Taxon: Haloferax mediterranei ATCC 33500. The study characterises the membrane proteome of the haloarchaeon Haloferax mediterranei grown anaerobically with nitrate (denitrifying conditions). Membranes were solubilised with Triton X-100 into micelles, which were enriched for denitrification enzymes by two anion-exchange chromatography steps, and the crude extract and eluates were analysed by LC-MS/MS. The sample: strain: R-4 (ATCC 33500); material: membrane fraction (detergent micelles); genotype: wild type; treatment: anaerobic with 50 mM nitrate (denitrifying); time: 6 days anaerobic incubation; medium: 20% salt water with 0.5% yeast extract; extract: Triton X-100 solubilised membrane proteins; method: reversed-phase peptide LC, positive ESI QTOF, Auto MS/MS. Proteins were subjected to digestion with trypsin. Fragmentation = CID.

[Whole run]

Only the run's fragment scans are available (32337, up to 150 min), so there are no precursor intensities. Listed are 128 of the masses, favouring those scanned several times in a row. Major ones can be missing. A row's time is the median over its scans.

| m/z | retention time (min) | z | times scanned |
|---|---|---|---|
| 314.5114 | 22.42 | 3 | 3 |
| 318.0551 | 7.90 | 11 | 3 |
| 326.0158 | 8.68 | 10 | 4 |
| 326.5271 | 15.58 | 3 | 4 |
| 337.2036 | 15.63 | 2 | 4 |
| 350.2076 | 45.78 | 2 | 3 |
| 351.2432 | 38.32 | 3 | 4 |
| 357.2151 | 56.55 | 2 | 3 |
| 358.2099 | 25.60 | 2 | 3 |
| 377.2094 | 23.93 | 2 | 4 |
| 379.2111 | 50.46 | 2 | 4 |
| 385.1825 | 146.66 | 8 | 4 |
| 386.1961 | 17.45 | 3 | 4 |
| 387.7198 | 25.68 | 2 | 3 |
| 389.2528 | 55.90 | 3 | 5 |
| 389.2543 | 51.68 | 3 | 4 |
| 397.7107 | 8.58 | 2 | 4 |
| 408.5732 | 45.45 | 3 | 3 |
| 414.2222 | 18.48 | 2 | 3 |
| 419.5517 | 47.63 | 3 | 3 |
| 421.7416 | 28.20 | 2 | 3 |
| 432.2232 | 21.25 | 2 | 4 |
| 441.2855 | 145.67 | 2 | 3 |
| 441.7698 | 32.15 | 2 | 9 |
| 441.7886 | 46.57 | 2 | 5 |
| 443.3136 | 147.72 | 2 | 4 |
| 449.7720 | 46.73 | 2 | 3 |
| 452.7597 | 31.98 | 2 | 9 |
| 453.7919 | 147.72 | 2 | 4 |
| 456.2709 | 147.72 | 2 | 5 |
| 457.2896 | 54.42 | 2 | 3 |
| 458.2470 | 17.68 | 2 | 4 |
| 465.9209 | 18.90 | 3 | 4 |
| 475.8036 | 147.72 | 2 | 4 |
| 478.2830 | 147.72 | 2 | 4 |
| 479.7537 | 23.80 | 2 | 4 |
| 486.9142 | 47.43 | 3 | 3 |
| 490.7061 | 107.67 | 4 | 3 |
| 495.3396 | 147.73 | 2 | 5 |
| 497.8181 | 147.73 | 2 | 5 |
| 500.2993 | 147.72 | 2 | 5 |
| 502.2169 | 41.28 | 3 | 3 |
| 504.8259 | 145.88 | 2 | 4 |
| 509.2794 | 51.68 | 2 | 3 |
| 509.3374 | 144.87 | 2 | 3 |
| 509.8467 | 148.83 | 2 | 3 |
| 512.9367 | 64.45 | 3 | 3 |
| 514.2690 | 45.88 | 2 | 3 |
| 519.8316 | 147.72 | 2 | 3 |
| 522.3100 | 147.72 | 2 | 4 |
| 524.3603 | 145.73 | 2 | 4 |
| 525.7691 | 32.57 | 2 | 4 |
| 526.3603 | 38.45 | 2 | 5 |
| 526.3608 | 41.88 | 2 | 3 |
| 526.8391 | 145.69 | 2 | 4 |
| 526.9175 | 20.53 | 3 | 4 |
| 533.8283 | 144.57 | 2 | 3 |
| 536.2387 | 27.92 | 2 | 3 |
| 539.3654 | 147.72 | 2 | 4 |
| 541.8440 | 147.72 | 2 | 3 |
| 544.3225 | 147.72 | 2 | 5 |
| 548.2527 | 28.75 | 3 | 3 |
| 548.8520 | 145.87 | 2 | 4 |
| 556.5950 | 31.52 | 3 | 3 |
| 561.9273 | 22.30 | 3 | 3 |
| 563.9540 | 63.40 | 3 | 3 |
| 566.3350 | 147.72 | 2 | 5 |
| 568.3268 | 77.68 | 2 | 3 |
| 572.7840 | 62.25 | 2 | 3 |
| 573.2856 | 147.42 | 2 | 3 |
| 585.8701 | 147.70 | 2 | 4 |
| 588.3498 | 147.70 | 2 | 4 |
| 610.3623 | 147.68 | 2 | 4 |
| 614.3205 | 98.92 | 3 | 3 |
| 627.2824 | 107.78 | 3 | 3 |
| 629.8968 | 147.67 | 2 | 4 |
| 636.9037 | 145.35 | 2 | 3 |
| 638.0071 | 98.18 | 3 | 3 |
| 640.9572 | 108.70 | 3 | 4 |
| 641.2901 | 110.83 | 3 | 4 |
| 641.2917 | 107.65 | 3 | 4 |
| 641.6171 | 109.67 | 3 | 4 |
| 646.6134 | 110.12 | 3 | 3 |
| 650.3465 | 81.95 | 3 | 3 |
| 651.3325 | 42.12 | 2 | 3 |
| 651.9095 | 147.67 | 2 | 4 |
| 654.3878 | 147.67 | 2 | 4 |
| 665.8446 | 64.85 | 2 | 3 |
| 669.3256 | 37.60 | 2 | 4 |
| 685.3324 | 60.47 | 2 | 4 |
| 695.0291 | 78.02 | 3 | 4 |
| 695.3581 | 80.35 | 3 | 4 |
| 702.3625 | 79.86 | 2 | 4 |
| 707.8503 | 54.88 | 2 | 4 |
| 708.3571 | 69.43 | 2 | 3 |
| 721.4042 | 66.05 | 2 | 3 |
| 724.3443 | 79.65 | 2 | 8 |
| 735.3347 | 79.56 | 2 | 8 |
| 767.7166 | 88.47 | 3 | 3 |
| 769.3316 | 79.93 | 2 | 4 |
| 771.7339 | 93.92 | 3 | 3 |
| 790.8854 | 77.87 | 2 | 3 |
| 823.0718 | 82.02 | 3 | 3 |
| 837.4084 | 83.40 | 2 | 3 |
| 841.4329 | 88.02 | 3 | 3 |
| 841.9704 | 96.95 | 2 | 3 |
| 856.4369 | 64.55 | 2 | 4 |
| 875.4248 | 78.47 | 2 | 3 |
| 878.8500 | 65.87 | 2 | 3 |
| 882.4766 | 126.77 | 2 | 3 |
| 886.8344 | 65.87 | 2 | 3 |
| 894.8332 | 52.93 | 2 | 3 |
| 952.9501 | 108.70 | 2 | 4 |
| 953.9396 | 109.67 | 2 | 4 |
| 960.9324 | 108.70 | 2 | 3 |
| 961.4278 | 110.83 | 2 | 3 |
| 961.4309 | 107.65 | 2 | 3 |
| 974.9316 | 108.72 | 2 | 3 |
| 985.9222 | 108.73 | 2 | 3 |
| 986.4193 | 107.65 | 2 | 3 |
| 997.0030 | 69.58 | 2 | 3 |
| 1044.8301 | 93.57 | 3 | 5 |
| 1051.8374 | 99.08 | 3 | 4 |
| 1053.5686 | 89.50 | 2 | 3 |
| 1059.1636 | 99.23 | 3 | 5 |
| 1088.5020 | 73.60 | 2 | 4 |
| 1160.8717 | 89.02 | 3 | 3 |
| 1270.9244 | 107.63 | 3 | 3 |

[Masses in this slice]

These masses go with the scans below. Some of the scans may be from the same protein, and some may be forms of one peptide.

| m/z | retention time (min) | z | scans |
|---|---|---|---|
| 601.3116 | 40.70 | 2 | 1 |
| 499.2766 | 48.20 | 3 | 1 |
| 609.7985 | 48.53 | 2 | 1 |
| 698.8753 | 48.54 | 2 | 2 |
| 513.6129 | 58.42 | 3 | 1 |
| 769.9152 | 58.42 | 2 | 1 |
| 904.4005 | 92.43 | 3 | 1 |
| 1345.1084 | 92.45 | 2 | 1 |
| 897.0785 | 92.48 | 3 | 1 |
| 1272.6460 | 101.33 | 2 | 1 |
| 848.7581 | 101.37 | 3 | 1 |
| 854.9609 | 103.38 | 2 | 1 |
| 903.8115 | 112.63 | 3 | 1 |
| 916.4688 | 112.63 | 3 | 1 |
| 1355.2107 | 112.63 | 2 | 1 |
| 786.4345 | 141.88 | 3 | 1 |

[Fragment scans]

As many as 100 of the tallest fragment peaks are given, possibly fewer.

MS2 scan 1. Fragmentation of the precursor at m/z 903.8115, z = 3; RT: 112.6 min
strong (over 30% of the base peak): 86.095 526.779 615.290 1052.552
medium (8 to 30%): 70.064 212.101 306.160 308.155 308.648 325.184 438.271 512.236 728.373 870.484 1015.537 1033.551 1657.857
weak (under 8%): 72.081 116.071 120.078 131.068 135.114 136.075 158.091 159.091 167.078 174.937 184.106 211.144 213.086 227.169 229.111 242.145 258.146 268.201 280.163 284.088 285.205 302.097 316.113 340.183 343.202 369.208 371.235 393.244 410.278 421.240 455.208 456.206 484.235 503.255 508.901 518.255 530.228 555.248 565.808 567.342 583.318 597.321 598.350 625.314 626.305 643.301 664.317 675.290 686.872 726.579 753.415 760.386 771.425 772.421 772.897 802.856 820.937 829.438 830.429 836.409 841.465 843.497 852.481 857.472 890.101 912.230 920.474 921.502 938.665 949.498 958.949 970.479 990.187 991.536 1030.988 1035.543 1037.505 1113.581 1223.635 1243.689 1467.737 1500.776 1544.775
Peptide candidates:
1. LIGTVTGEVYPIEDGIPNLLPPDMR	90%
Ion assignments: {"70.06": "immonium P", "72.08": "immonium V", "86.10": "immonium L/I", "136.08": "immonium Y", "158.09": "y1-NH3", "184.11": "int(PN-CO)", "211.14": "int(PI)", "212.10": "int(PN)", "213.09": "int(PD)", "284.09": "int(EDG-H2O)", "302.10": "int(EDG)", "306.16": "y2", "308.16": "y5 2+", "325.18": "int(IPN)", "340.18": "int(PIE)", "421.24": "y7 2+", "438.27": "int(IPNL)", "455.21": "int(PIED)", "512.24": "int(PIEDG)", "526.78": "y9 2+", "567.34": "b6-H2O", "583.32": "y10 2+", "615.29": "y5", "625.31": "int(PIEDGI)", "728.37": "y6", "753.42": "b8-H2O", "771.43": "b8", "830.43": "y15-NH3 2+", "841.47": "y7", "852.48": "b9-H2O", "870.48": "b9", "920.47": "y16 2+", "1015.54": "b10-H2O", "1033.55": "b10", "1035.54": "y9-NH3", "1052.55": "y9", "1113.58": "y20 2+", "1243.69": "b12", "1544.78": "b15", "1657.86": "b16"}

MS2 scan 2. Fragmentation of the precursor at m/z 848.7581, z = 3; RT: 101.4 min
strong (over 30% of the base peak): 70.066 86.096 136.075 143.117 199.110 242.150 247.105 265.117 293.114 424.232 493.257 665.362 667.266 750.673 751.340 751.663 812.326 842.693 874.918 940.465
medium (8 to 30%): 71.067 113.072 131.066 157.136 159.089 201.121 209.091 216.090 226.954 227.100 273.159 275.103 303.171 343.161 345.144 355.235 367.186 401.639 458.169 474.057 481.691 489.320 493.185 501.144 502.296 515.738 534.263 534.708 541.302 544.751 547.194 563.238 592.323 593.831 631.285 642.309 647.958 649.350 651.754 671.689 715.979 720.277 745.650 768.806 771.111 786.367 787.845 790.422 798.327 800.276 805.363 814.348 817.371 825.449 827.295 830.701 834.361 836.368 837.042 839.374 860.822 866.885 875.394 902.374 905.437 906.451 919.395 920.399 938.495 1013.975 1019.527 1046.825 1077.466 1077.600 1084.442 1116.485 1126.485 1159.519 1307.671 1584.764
Peptide candidates:
1. GIALFYPLSSQEYDLPTGVATSSK	90%
Ion assignments: {"70.07": "immonium P", "86.10": "immonium L/I", "136.08": "immonium Y", "143.12": "a2", "242.15": "b3", "303.17": "y3-H2O", "355.24": "b4", "367.19": "y8-NH3 2+", "424.23": "y9 2+", "493.26": "y5", "502.30": "b5", "592.32": "y6", "642.31": "int(PLSSQE)", "649.35": "y7", "665.36": "b6", "940.47": "y18 2+", "1584.76": "b14"}

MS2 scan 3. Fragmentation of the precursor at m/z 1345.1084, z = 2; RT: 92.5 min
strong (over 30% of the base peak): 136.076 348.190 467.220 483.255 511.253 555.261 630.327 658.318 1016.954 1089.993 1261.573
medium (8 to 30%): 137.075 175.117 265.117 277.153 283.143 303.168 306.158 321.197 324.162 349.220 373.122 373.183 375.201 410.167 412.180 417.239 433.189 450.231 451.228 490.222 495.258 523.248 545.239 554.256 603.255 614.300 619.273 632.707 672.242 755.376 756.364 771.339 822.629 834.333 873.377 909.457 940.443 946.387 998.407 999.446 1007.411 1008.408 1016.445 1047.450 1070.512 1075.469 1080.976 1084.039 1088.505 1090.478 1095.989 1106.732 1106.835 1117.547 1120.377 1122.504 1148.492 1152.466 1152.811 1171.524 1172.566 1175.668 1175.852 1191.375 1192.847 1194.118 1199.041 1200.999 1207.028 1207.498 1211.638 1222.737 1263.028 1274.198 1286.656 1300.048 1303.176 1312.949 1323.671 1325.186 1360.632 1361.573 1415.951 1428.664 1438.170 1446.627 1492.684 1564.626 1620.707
Peptide candidates:
1. YLAYFPAGGEEMVLTTNYDSYER	99%
Ion assignments: {"136.08": "immonium Y", "175.12": "y1", "277.15": "b2", "348.19": "b3", "373.18": "int(FPAG)", "412.18": "int(PAGGE)", "467.22": "y3", "483.26": "a4", "495.26": "int(LAYF)", "511.25": "b4", "554.26": "y4", "630.33": "a5", "658.32": "b5", "755.38": "b6", "940.44": "b9", "946.39": "y7", "1016.45": "y18 2+", "1016.95": "y18 2+ isotope", "1047.45": "y8", "1080.98": "y19-H2O 2+", "1089.99": "y19 2+", "1148.49": "y9", "1171.52": "y20 2+", "1207.03": "y21 2+", "1261.57": "y10", "1360.63": "y11", "1428.66": "b13", "1620.71": "y13"}

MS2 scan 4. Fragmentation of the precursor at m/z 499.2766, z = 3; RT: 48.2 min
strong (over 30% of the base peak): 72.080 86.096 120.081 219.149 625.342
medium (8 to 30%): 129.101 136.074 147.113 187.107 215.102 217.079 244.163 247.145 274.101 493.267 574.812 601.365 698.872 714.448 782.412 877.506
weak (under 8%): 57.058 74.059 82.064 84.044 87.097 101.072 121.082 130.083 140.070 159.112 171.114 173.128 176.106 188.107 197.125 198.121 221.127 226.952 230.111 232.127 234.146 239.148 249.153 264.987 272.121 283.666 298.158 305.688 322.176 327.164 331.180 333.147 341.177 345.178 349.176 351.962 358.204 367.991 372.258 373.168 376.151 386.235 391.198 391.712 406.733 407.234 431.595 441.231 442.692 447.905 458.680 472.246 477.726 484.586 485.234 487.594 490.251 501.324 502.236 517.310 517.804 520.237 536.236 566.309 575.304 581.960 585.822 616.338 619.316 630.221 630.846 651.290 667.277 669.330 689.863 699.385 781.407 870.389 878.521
Peptide candidates:
1. VFTDGVYITQKPK	99%
Ion assignments: {"72.08": "immonium V", "74.06": "y1 2+", "84.04": "immonium Q-NH3", "86.10": "immonium L/I", "101.07": "immonium Q", "120.08": "immonium F", "129.10": "y1-H2O", "130.08": "y1-NH3", "136.07": "immonium Y", "147.11": "y1", "217.08": "int(TD)", "219.15": "a2", "230.11": "int(TQ)", "244.16": "y2", "247.15": "b2", "272.12": "int(DGV)", "274.10": "int(TDG)", "358.20": "int(TQK)", "372.26": "y3", "373.17": "int(TDGV)", "493.27": "precursor-H2O 3+", "502.24": "b5-H2O", "517.31": "y9 2+", "520.24": "b5", "566.31": "y10-NH3 2+", "574.81": "y10 2+", "601.37": "y5", "616.34": "y11-H2O 2+", "619.32": "b6", "625.34": "y11 2+", "689.86": "y12-H2O 2+", "698.87": "y12 2+", "714.45": "y6", "877.51": "y7"}

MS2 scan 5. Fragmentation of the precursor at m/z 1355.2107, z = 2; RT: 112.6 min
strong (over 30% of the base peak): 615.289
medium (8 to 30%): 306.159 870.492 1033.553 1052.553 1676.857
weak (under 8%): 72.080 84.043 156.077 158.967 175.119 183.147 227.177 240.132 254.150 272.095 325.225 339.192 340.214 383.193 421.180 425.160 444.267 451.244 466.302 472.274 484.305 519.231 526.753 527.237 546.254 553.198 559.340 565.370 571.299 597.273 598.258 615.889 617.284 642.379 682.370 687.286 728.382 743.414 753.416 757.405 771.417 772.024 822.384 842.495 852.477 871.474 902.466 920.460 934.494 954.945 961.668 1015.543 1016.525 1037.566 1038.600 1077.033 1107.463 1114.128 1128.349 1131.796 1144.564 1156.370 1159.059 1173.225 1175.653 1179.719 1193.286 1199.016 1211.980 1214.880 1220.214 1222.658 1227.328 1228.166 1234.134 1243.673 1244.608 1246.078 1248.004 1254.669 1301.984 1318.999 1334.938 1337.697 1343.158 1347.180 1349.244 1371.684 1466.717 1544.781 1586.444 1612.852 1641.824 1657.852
Same neutral mass as scan 1, at another charge and at about the same time. Shared peaks include that scan's b12, b15, b16, y2, y5, y6, y9 and y16 2+.
Peptide candidates:
1. LIGTVTGEVYPIEDGIPNLLPPDMR	99%
Ion assignments: {"72.08": "immonium V", "175.12": "y1", "227.18": "b2", "306.16": "y2", "383.19": "int(DGIP)", "421.18": "y3", "466.30": "b5-H2O", "484.31": "b5", "597.27": "y5-H2O", "598.26": "y5-NH3", "615.29": "y5", "642.38": "b7", "728.38": "y6", "753.42": "b8-H2O", "771.42": "b8", "842.50": "a9", "852.48": "b9-H2O", "870.49": "b9", "920.46": "y16 2+", "1015.54": "b10-H2O", "1033.55": "b10", "1052.55": "y9", "1222.66": "y11", "1243.67": "b12", "1337.70": "y12", "1466.72": "y13", "1544.78": "b15", "1657.85": "b16", "1676.86": "y15"}

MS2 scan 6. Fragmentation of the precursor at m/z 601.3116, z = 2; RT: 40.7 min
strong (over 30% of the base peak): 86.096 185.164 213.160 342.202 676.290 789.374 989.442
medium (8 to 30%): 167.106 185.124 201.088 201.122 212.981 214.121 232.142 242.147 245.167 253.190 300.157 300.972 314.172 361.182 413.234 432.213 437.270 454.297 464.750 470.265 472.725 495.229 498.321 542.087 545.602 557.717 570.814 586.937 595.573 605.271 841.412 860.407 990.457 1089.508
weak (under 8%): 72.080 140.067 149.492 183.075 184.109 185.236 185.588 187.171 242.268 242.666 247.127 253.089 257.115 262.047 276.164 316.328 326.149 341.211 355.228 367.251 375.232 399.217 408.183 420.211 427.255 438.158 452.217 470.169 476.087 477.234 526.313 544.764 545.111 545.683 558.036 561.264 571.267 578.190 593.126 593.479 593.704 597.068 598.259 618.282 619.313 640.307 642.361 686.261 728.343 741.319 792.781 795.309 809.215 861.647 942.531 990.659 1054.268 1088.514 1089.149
Peptide candidates:
1. IVEALDEAEGR	90%
Ion assignments: {"72.08": "immonium V", "86.10": "immonium L/I", "183.08": "int(EA-H2O)", "185.16": "a2", "201.09": "int(EA)", "213.16": "b2", "232.14": "y2", "300.16": "int(VEA)", "314.17": "int(EAL)", "342.20": "b3", "361.18": "y3", "413.23": "b4", "432.21": "y4", "495.23": "y9 2+", "526.31": "b5", "544.76": "y10 2+", "561.26": "y5", "676.29": "y6", "789.37": "y7", "860.41": "y8", "989.44": "y9", "1088.51": "y10", "1089.51": "y10 isotope"}

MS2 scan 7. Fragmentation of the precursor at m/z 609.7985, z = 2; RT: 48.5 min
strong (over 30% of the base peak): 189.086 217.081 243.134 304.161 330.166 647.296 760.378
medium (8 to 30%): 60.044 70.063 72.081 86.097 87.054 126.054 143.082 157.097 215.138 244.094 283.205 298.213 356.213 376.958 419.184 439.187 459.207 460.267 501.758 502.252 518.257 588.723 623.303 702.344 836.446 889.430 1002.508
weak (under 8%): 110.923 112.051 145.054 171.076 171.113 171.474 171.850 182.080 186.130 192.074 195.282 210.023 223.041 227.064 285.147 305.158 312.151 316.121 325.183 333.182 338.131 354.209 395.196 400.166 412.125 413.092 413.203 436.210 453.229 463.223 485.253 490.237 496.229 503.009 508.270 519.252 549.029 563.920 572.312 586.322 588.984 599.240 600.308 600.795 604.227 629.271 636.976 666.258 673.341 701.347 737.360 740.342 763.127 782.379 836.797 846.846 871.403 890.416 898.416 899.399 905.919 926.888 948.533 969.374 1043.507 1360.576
Peptide candidates:
1. SELELEVDER	99%
Ion assignments: {"60.04": "a1", "72.08": "immonium V", "86.10": "immonium L/I", "189.09": "a2", "215.14": "int(EL-CO)", "217.08": "b2", "243.13": "int(EL)", "304.16": "y2", "312.15": "b3-H2O", "330.17": "b3", "419.18": "y3", "436.21": "y7-H2O 2+", "459.21": "b4", "501.76": "y8 2+", "518.26": "y4", "600.80": "precursor-H2O 2+", "647.30": "y5", "760.38": "y6", "782.38": "b7-H2O", "871.40": "y7-H2O", "889.43": "y7", "1002.51": "y8"}

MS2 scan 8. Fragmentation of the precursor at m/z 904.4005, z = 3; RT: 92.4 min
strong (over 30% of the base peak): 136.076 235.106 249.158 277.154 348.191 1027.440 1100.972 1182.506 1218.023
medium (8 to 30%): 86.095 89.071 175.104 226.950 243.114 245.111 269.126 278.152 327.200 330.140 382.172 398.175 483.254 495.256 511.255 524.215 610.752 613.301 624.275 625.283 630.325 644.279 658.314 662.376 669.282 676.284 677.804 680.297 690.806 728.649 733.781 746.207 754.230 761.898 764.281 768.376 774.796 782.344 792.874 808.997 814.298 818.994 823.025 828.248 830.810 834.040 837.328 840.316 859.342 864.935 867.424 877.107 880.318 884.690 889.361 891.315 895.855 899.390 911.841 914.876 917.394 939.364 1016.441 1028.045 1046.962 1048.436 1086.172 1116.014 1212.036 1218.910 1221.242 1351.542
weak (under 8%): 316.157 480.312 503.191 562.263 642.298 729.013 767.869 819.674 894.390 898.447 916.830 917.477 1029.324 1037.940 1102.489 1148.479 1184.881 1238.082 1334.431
Peptide candidates:
1. YLAYFPAGGEEMVLTTNYDSYER with a sodium ion in place of a proton (+21.982 Da); the site is not settled	40%
2. other	60%
Ion assignments: {"86.10": "immonium L/I", "136.08": "immonium Y", "235.11": "int(AY)", "249.16": "a2", "277.15": "b2", "348.19": "b3", "382.17": "int(AYF)", "495.26": "int(LAYF)", "511.26": "b4", "524.22": "y8 2+", "669.28": "y5", "914.88": "y15 2+", "1027.44": "y18 2+", "1100.97": "y19 2+", "1148.48": "y9", "1182.51": "y20 2+", "1218.02": "y21 2+"}

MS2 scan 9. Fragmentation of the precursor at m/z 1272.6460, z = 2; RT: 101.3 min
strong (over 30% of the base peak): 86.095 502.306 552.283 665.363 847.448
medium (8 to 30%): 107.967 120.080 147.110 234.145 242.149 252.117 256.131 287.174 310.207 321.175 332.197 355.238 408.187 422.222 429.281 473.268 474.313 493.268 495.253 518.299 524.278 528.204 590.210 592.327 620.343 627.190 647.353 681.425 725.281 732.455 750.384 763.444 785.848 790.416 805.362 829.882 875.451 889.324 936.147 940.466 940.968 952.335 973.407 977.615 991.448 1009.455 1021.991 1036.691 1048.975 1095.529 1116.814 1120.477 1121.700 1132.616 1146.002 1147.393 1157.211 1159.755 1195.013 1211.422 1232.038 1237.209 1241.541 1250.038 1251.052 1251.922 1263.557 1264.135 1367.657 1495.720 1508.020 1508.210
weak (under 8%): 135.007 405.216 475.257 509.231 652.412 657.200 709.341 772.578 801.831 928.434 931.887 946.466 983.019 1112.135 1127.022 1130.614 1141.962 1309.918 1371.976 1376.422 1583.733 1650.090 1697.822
The same neutral mass as scan 2, at another charge and at about the same time. Shared peaks include scan 2's b3, b4, b5, b6, y6 and y18 2+.
Peptide candidates:
1. GIALFYPLSSQEYDLPTGVATSSK	99%
Ion assignments: {"86.10": "immonium L/I", "120.08": "immonium F", "234.15": "y2", "242.15": "b3", "321.18": "y3", "332.20": "int(ALF)", "355.24": "b4", "408.19": "int(FYP)", "422.22": "y4", "475.26": "y5-H2O", "502.31": "b5", "592.33": "y6", "647.35": "b6-H2O", "665.36": "b6", "847.45": "y9", "940.47": "y18 2+", "940.97": "y18 2+ isotope", "1021.99": "y19 2+", "1095.53": "y20 2+", "1264.14": "precursor-NH3 2+", "1367.66": "y13", "1495.72": "y14", "1697.82": "b15"}

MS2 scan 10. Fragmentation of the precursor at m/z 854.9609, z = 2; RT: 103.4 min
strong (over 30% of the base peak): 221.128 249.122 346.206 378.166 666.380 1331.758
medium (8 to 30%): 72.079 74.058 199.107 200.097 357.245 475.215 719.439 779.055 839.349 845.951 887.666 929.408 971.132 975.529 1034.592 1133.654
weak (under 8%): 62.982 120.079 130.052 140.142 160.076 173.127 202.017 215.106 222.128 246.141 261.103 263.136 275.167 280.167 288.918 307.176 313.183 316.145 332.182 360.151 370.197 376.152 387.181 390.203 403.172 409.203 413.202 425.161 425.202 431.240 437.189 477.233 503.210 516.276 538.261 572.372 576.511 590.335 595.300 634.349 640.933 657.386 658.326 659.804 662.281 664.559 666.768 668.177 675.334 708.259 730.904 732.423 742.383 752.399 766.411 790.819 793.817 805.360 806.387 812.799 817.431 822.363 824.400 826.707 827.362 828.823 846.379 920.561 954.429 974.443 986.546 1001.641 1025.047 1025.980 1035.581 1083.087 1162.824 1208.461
Peptide candidates:
1. TFEPTVDSLFLLAQK	99%
Ion assignments: {"72.08": "immonium V", "74.06": "immonium T", "120.08": "immonium F", "199.11": "int(PT)", "221.13": "a2", "249.12": "b2", "275.17": "y2", "346.21": "y3", "360.15": "b3-H2O", "378.17": "b3", "413.20": "int(PTVD)", "475.22": "b4", "572.37": "y5", "657.39": "y12-H2O 2+", "666.38": "y12 2+", "675.33": "b6", "719.44": "y6", "730.90": "y13 2+", "845.95": "precursor-H2O 2+", "1034.59": "y9", "1133.65": "y10", "1331.76": "y12"}

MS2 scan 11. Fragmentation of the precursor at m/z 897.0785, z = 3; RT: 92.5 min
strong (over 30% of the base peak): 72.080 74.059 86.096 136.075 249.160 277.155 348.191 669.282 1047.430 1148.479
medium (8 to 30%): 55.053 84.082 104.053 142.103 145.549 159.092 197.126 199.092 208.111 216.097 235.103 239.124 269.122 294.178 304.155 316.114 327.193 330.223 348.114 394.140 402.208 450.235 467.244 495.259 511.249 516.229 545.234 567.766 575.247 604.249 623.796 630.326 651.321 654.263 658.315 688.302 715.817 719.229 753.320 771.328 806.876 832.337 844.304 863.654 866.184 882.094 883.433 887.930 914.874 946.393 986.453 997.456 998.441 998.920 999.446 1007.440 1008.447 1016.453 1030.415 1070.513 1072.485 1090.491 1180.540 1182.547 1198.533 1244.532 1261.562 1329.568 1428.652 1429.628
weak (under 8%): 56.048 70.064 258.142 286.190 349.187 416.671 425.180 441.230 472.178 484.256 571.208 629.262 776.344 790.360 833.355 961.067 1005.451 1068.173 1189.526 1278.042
Same neutral mass as scan 3, at another charge and at about the same time. Recurring here: that scan's b4, b5, b13, y7, y8, y9, y10 and y18 2+.
Peptide candidates:
1. YLAYFPAGGEEMVLTTNYDSYER	99%
Ion assignments: {"70.06": "immonium P", "72.08": "immonium V", "74.06": "immonium T", "86.10": "immonium L/I", "104.05": "immonium M", "136.08": "immonium Y", "216.10": "int(TN)", "249.16": "a2", "269.12": "y4-NH3 2+", "277.16": "b2", "304.16": "y2", "316.11": "int(GEE)", "348.19": "b3", "416.67": "y6 2+", "495.26": "int(LAYF)", "511.25": "b4", "630.33": "a5", "658.32": "b5", "669.28": "y5", "832.34": "y6", "883.43": "b8", "946.39": "y7", "1007.44": "y18-H2O 2+", "1016.45": "y18 2+", "1030.42": "y8-NH3", "1047.43": "y8", "1148.48": "y9", "1180.54": "b11-H2O", "1198.53": "b11", "1244.53": "y10-NH3", "1261.56": "y10", "1329.57": "b12", "1428.65": "b13"}

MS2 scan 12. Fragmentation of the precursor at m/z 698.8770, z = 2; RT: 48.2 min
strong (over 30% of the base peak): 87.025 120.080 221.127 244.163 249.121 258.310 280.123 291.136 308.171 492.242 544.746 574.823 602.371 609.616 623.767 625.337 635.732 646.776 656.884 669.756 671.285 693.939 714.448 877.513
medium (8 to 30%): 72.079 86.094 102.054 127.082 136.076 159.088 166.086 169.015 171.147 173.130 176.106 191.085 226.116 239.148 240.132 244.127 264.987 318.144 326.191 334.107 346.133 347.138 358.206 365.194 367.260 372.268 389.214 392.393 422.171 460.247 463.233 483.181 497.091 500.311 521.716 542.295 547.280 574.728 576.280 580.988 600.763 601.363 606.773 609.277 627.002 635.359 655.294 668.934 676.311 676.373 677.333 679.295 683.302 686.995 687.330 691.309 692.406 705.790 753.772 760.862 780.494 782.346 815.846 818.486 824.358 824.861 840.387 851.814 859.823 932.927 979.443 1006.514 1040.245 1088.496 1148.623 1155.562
Against scan 4, this peptide measures about 99.07 Da lighter. Shared peaks include scan 4's y2, y5, y6, y7, y10 2+ and y11 2+.
Peptide candidates:
1. FTDGVYITQKPK	99%
Ion assignments: {"72.08": "immonium V", "86.09": "immonium L/I", "120.08": "immonium F", "136.08": "immonium Y", "221.13": "a2", "244.16": "y2", "249.12": "b2", "346.13": "b3-H2O", "358.21": "int(TQK)", "500.31": "y4", "574.82": "y10 2+", "601.36": "y5", "625.34": "y11 2+", "683.30": "b6", "714.45": "y6", "877.51": "y7", "1148.62": "y10"}

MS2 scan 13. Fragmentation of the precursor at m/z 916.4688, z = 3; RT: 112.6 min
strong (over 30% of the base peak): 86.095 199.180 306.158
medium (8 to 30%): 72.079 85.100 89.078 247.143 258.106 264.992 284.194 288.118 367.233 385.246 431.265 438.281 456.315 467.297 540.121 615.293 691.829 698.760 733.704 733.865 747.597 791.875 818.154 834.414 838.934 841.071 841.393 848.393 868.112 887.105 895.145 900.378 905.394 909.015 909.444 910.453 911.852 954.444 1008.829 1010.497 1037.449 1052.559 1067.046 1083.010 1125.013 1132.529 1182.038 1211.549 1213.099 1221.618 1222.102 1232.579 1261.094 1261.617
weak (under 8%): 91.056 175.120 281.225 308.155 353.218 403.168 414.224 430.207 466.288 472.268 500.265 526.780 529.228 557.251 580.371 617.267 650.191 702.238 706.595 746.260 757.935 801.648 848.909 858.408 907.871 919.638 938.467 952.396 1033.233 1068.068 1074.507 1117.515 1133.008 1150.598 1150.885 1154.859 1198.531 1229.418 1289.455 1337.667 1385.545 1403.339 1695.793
Peptide candidates:
1. LIGTVTGEVYPIEDGIPNLLPPDMR and a potassium ion in place of a proton (+37.956 Da), position not fixed by the fragments	40%
2. other	60%
Ion assignments: {"72.08": "immonium V", "86.10": "immonium L/I", "175.12": "y1", "199.18": "a2", "284.19": "b3", "306.16": "y2", "308.16": "y5 2+", "367.23": "b4-H2O", "385.25": "b4", "403.17": "y3-H2O", "526.78": "y9 2+", "615.29": "y5", "733.87": "y13 2+", "838.93": "y15 2+", "841.07": "y23 3+", "910.45": "precursor-H2O 3+", "938.47": "y8-NH3", "1052.56": "y9", "1132.53": "y20 2+", "1232.58": "y22 2+", "1261.09": "y23 2+", "1337.67": "y12", "1695.79": "b16"}

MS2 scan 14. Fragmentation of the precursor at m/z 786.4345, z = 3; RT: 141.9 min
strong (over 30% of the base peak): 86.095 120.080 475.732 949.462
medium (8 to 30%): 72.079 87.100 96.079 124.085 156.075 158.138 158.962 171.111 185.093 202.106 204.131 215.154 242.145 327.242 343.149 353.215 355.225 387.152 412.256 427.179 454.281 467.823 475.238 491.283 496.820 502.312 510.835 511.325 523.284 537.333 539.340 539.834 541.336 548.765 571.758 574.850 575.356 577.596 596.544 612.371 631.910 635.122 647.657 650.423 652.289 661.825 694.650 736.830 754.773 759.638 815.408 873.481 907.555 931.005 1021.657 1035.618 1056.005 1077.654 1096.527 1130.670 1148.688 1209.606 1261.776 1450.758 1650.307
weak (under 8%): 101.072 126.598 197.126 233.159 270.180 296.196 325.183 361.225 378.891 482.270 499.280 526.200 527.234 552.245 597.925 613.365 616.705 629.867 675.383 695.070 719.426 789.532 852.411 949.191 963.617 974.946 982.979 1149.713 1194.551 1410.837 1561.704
Peptide candidates:
1. IGQLSLPVVLGALFPDVDTAFGK	90%
Ion assignments: {"72.08": "immonium V", "86.10": "immonium L/I", "87.10": "immonium L/I isotope", "101.07": "immonium Q", "120.08": "immonium F", "171.11": "b2", "204.13": "y2", "270.18": "int(VLG)", "296.20": "int(PVV)", "412.26": "b4", "427.18": "int(PDVD)", "475.24": "y9 2+", "482.27": "b5-NH3", "499.28": "b5", "523.28": "y5", "537.33": "int(PVVLGA)", "548.77": "y10 2+", "612.37": "b6", "852.41": "y8", "873.48": "y17 2+", "907.56": "b9", "949.46": "y9", "1077.65": "b11", "1096.53": "y10", "1130.67": "b12-H2O", "1148.69": "b12", "1209.61": "y11", "1261.78": "b13", "1450.76": "y14"}

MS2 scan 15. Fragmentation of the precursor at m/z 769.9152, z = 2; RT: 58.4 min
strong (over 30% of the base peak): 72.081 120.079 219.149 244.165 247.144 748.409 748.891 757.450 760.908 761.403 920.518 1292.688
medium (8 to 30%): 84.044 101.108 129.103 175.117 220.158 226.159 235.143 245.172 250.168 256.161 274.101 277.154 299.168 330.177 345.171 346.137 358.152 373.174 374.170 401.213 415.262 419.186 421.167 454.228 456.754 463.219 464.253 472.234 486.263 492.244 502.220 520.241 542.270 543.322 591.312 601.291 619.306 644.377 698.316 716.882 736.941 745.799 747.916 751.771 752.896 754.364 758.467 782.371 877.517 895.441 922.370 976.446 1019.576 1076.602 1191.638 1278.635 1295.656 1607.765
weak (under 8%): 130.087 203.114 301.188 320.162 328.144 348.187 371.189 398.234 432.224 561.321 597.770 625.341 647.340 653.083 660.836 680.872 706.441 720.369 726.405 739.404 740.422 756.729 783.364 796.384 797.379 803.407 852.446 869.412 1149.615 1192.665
Compared with scan 4, the neutral mass is about 43.01 Da heavier. Shared peaks include scan 4's b2, b5, b6 and y2. Moved by the same mass, divided by the ion's charge: scan 4's y3 to 415.26, y5 to 644.38, y6 to 757.45, y7 to 920.52, y12 2+ to 720.37.
Peptide candidates:
1. VFTDGVYITQK(carb)PK	90%
Ion assignments: {"72.08": "immonium V", "84.04": "immonium Q-NH3", "101.11": "immonium K", "120.08": "immonium F", "129.10": "y1-H2O", "130.09": "y1-NH3", "219.15": "a2", "244.17": "y2", "247.14": "b2", "274.10": "int(TDG)", "277.15": "int(YI)", "330.18": "b3-H2O", "348.19": "b3", "398.23": "y3-NH3", "401.21": "int(TQK(carb))", "415.26": "y3", "421.17": "int(FTDG)", "463.22": "b4", "492.24": "a5", "502.22": "b5-H2O", "520.24": "b5", "543.32": "y4", "591.31": "a6", "601.29": "b6-H2O", "619.31": "b6", "644.38": "y5", "720.37": "y12 2+", "740.42": "y6-NH3", "757.45": "y6", "760.91": "precursor-H2O 2+", "761.40": "precursor-NH3 2+", "782.37": "b7", "895.44": "b8", "920.52": "y7", "1019.58": "y8", "1076.60": "y9", "1191.64": "y10", "1278.64": "b11-NH3", "1292.69": "y11", "1295.66": "b11"}

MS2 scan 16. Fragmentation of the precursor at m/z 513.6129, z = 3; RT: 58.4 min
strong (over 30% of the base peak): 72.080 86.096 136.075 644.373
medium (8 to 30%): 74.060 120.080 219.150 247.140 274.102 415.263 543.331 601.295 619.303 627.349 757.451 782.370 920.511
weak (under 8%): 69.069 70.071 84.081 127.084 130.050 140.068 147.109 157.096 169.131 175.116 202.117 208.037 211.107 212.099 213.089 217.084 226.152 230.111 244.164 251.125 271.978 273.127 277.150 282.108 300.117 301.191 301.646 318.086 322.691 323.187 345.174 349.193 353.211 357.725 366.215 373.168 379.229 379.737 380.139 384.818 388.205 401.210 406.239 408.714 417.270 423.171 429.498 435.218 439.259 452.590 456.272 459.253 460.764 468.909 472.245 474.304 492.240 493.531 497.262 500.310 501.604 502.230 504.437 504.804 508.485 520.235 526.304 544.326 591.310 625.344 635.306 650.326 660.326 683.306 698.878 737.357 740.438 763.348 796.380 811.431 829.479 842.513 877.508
The same neutral mass as scan 15, in a different charge state and at about the same time. The peaks in common include scan 15's b6, b7, y2, y3, y4, y5, y6 and y7.
Peptide candidates:
1. VFTDGVYITQK(carb)PK	90%
Ion assignments: {"72.08": "immonium V", "74.06": "y1 2+", "84.08": "immonium K-NH3", "86.10": "immonium L/I", "120.08": "immonium F", "136.08": "immonium Y", "157.10": "int(GV)", "202.12": "int(TQ-CO)", "212.10": "int(TQ-H2O)", "219.15": "a2", "226.15": "y2-H2O", "230.11": "int(TQ)", "244.16": "y2", "247.14": "b2", "274.10": "int(TDG)", "322.69": "y5 2+", "373.17": "int(TDGV)", "379.23": "y6 2+", "401.21": "int(TQK(carb))", "415.26": "y3", "460.76": "y7 2+", "492.24": "a5", "502.23": "b5-H2O", "520.24": "b5", "526.30": "y4-NH3", "543.33": "y4", "591.31": "a6", "601.30": "b6-H2O", "619.30": "b6", "627.35": "y5-NH3", "644.37": "y5", "740.44": "y6-NH3", "757.45": "y6", "782.37": "b7", "920.51": "y7"}

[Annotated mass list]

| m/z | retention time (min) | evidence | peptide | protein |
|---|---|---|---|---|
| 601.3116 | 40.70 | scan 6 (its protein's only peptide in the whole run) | IVEALDEAEGR | CBS domain-containing protein (I3R517) (rests on one peptide) |
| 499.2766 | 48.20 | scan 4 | VFTDGVYITQKPK | rplF |
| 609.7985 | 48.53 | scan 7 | SELELEVDER | Trm112 family protein (I3R3P5) |
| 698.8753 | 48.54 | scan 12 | FTDGVYITQKPK | rplF |
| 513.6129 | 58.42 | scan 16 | VFTDGVYITQK(carb)PK | rplF |
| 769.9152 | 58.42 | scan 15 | VFTDGVYITQK(carb)PK | rplF |
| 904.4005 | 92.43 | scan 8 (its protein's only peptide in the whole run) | YLAYFPAGGEEMVLTTNYDSYER and a sodium ion in place of a proton (+21.982 Da), position not fixed by the fragments (only a guess) | Uncharacterized protein (I3R5L4), if the peptide is right (rests on one peptide) |
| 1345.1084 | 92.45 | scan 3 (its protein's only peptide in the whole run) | YLAYFPAGGEEMVLTTNYDSYER | Uncharacterized protein (I3R5L4) (rests on one peptide) |
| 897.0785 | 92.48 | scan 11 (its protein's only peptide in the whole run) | YLAYFPAGGEEMVLTTNYDSYER | Uncharacterized protein (I3R5L4) (rests on one peptide) |
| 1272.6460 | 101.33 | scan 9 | GIALFYPLSSQEYDLPTGVATSSK | Membrane protein (I3R2E4) |
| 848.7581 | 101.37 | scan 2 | GIALFYPLSSQEYDLPTGVATSSK | Membrane protein (I3R2E4) |
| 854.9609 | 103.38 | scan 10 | TFEPTVDSLFLLAQK | Membrane protein (I3R2E4) |
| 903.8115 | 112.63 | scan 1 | LIGTVTGEVYPIEDGIPNLLPPDMR | Trm112 family protein (I3R3P5) |
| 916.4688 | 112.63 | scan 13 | LIGTVTGEVYPIEDGIPNLLPPDMR, carrying a potassium ion in place of a proton (+37.956 Da) at an undetermined site (only a guess) | Trm112 family protein (I3R3P5), if the peptide is right |
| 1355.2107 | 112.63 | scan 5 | LIGTVTGEVYPIEDGIPNLLPPDMR | Trm112 family protein (I3R3P5) |
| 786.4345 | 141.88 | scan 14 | IGQLSLPVVLGALFPDVDTAFGK | Membrane protein (I3R2E4) |

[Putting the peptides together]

- Scans 1, 5 and 7: 2 peptides of Trm112 family protein (HFX_1139, I3R3P5). These scans cover residues 16-25 and 35-59 of its 61 residues. Scan 13 may belong here too.
- Scans 2, 9, 10 and 14: 3 peptides of Membrane protein (HFX_0681, I3R2E4). These scans cover residues 27-64 and 109-132 of its 174 residues.
- Scans 4, 12, 15 and 16: 2 peptides of Large ribosomal subunit protein uL6 (rplF, I3R7P3). These scans cover residues 162-174 of its 178 residues.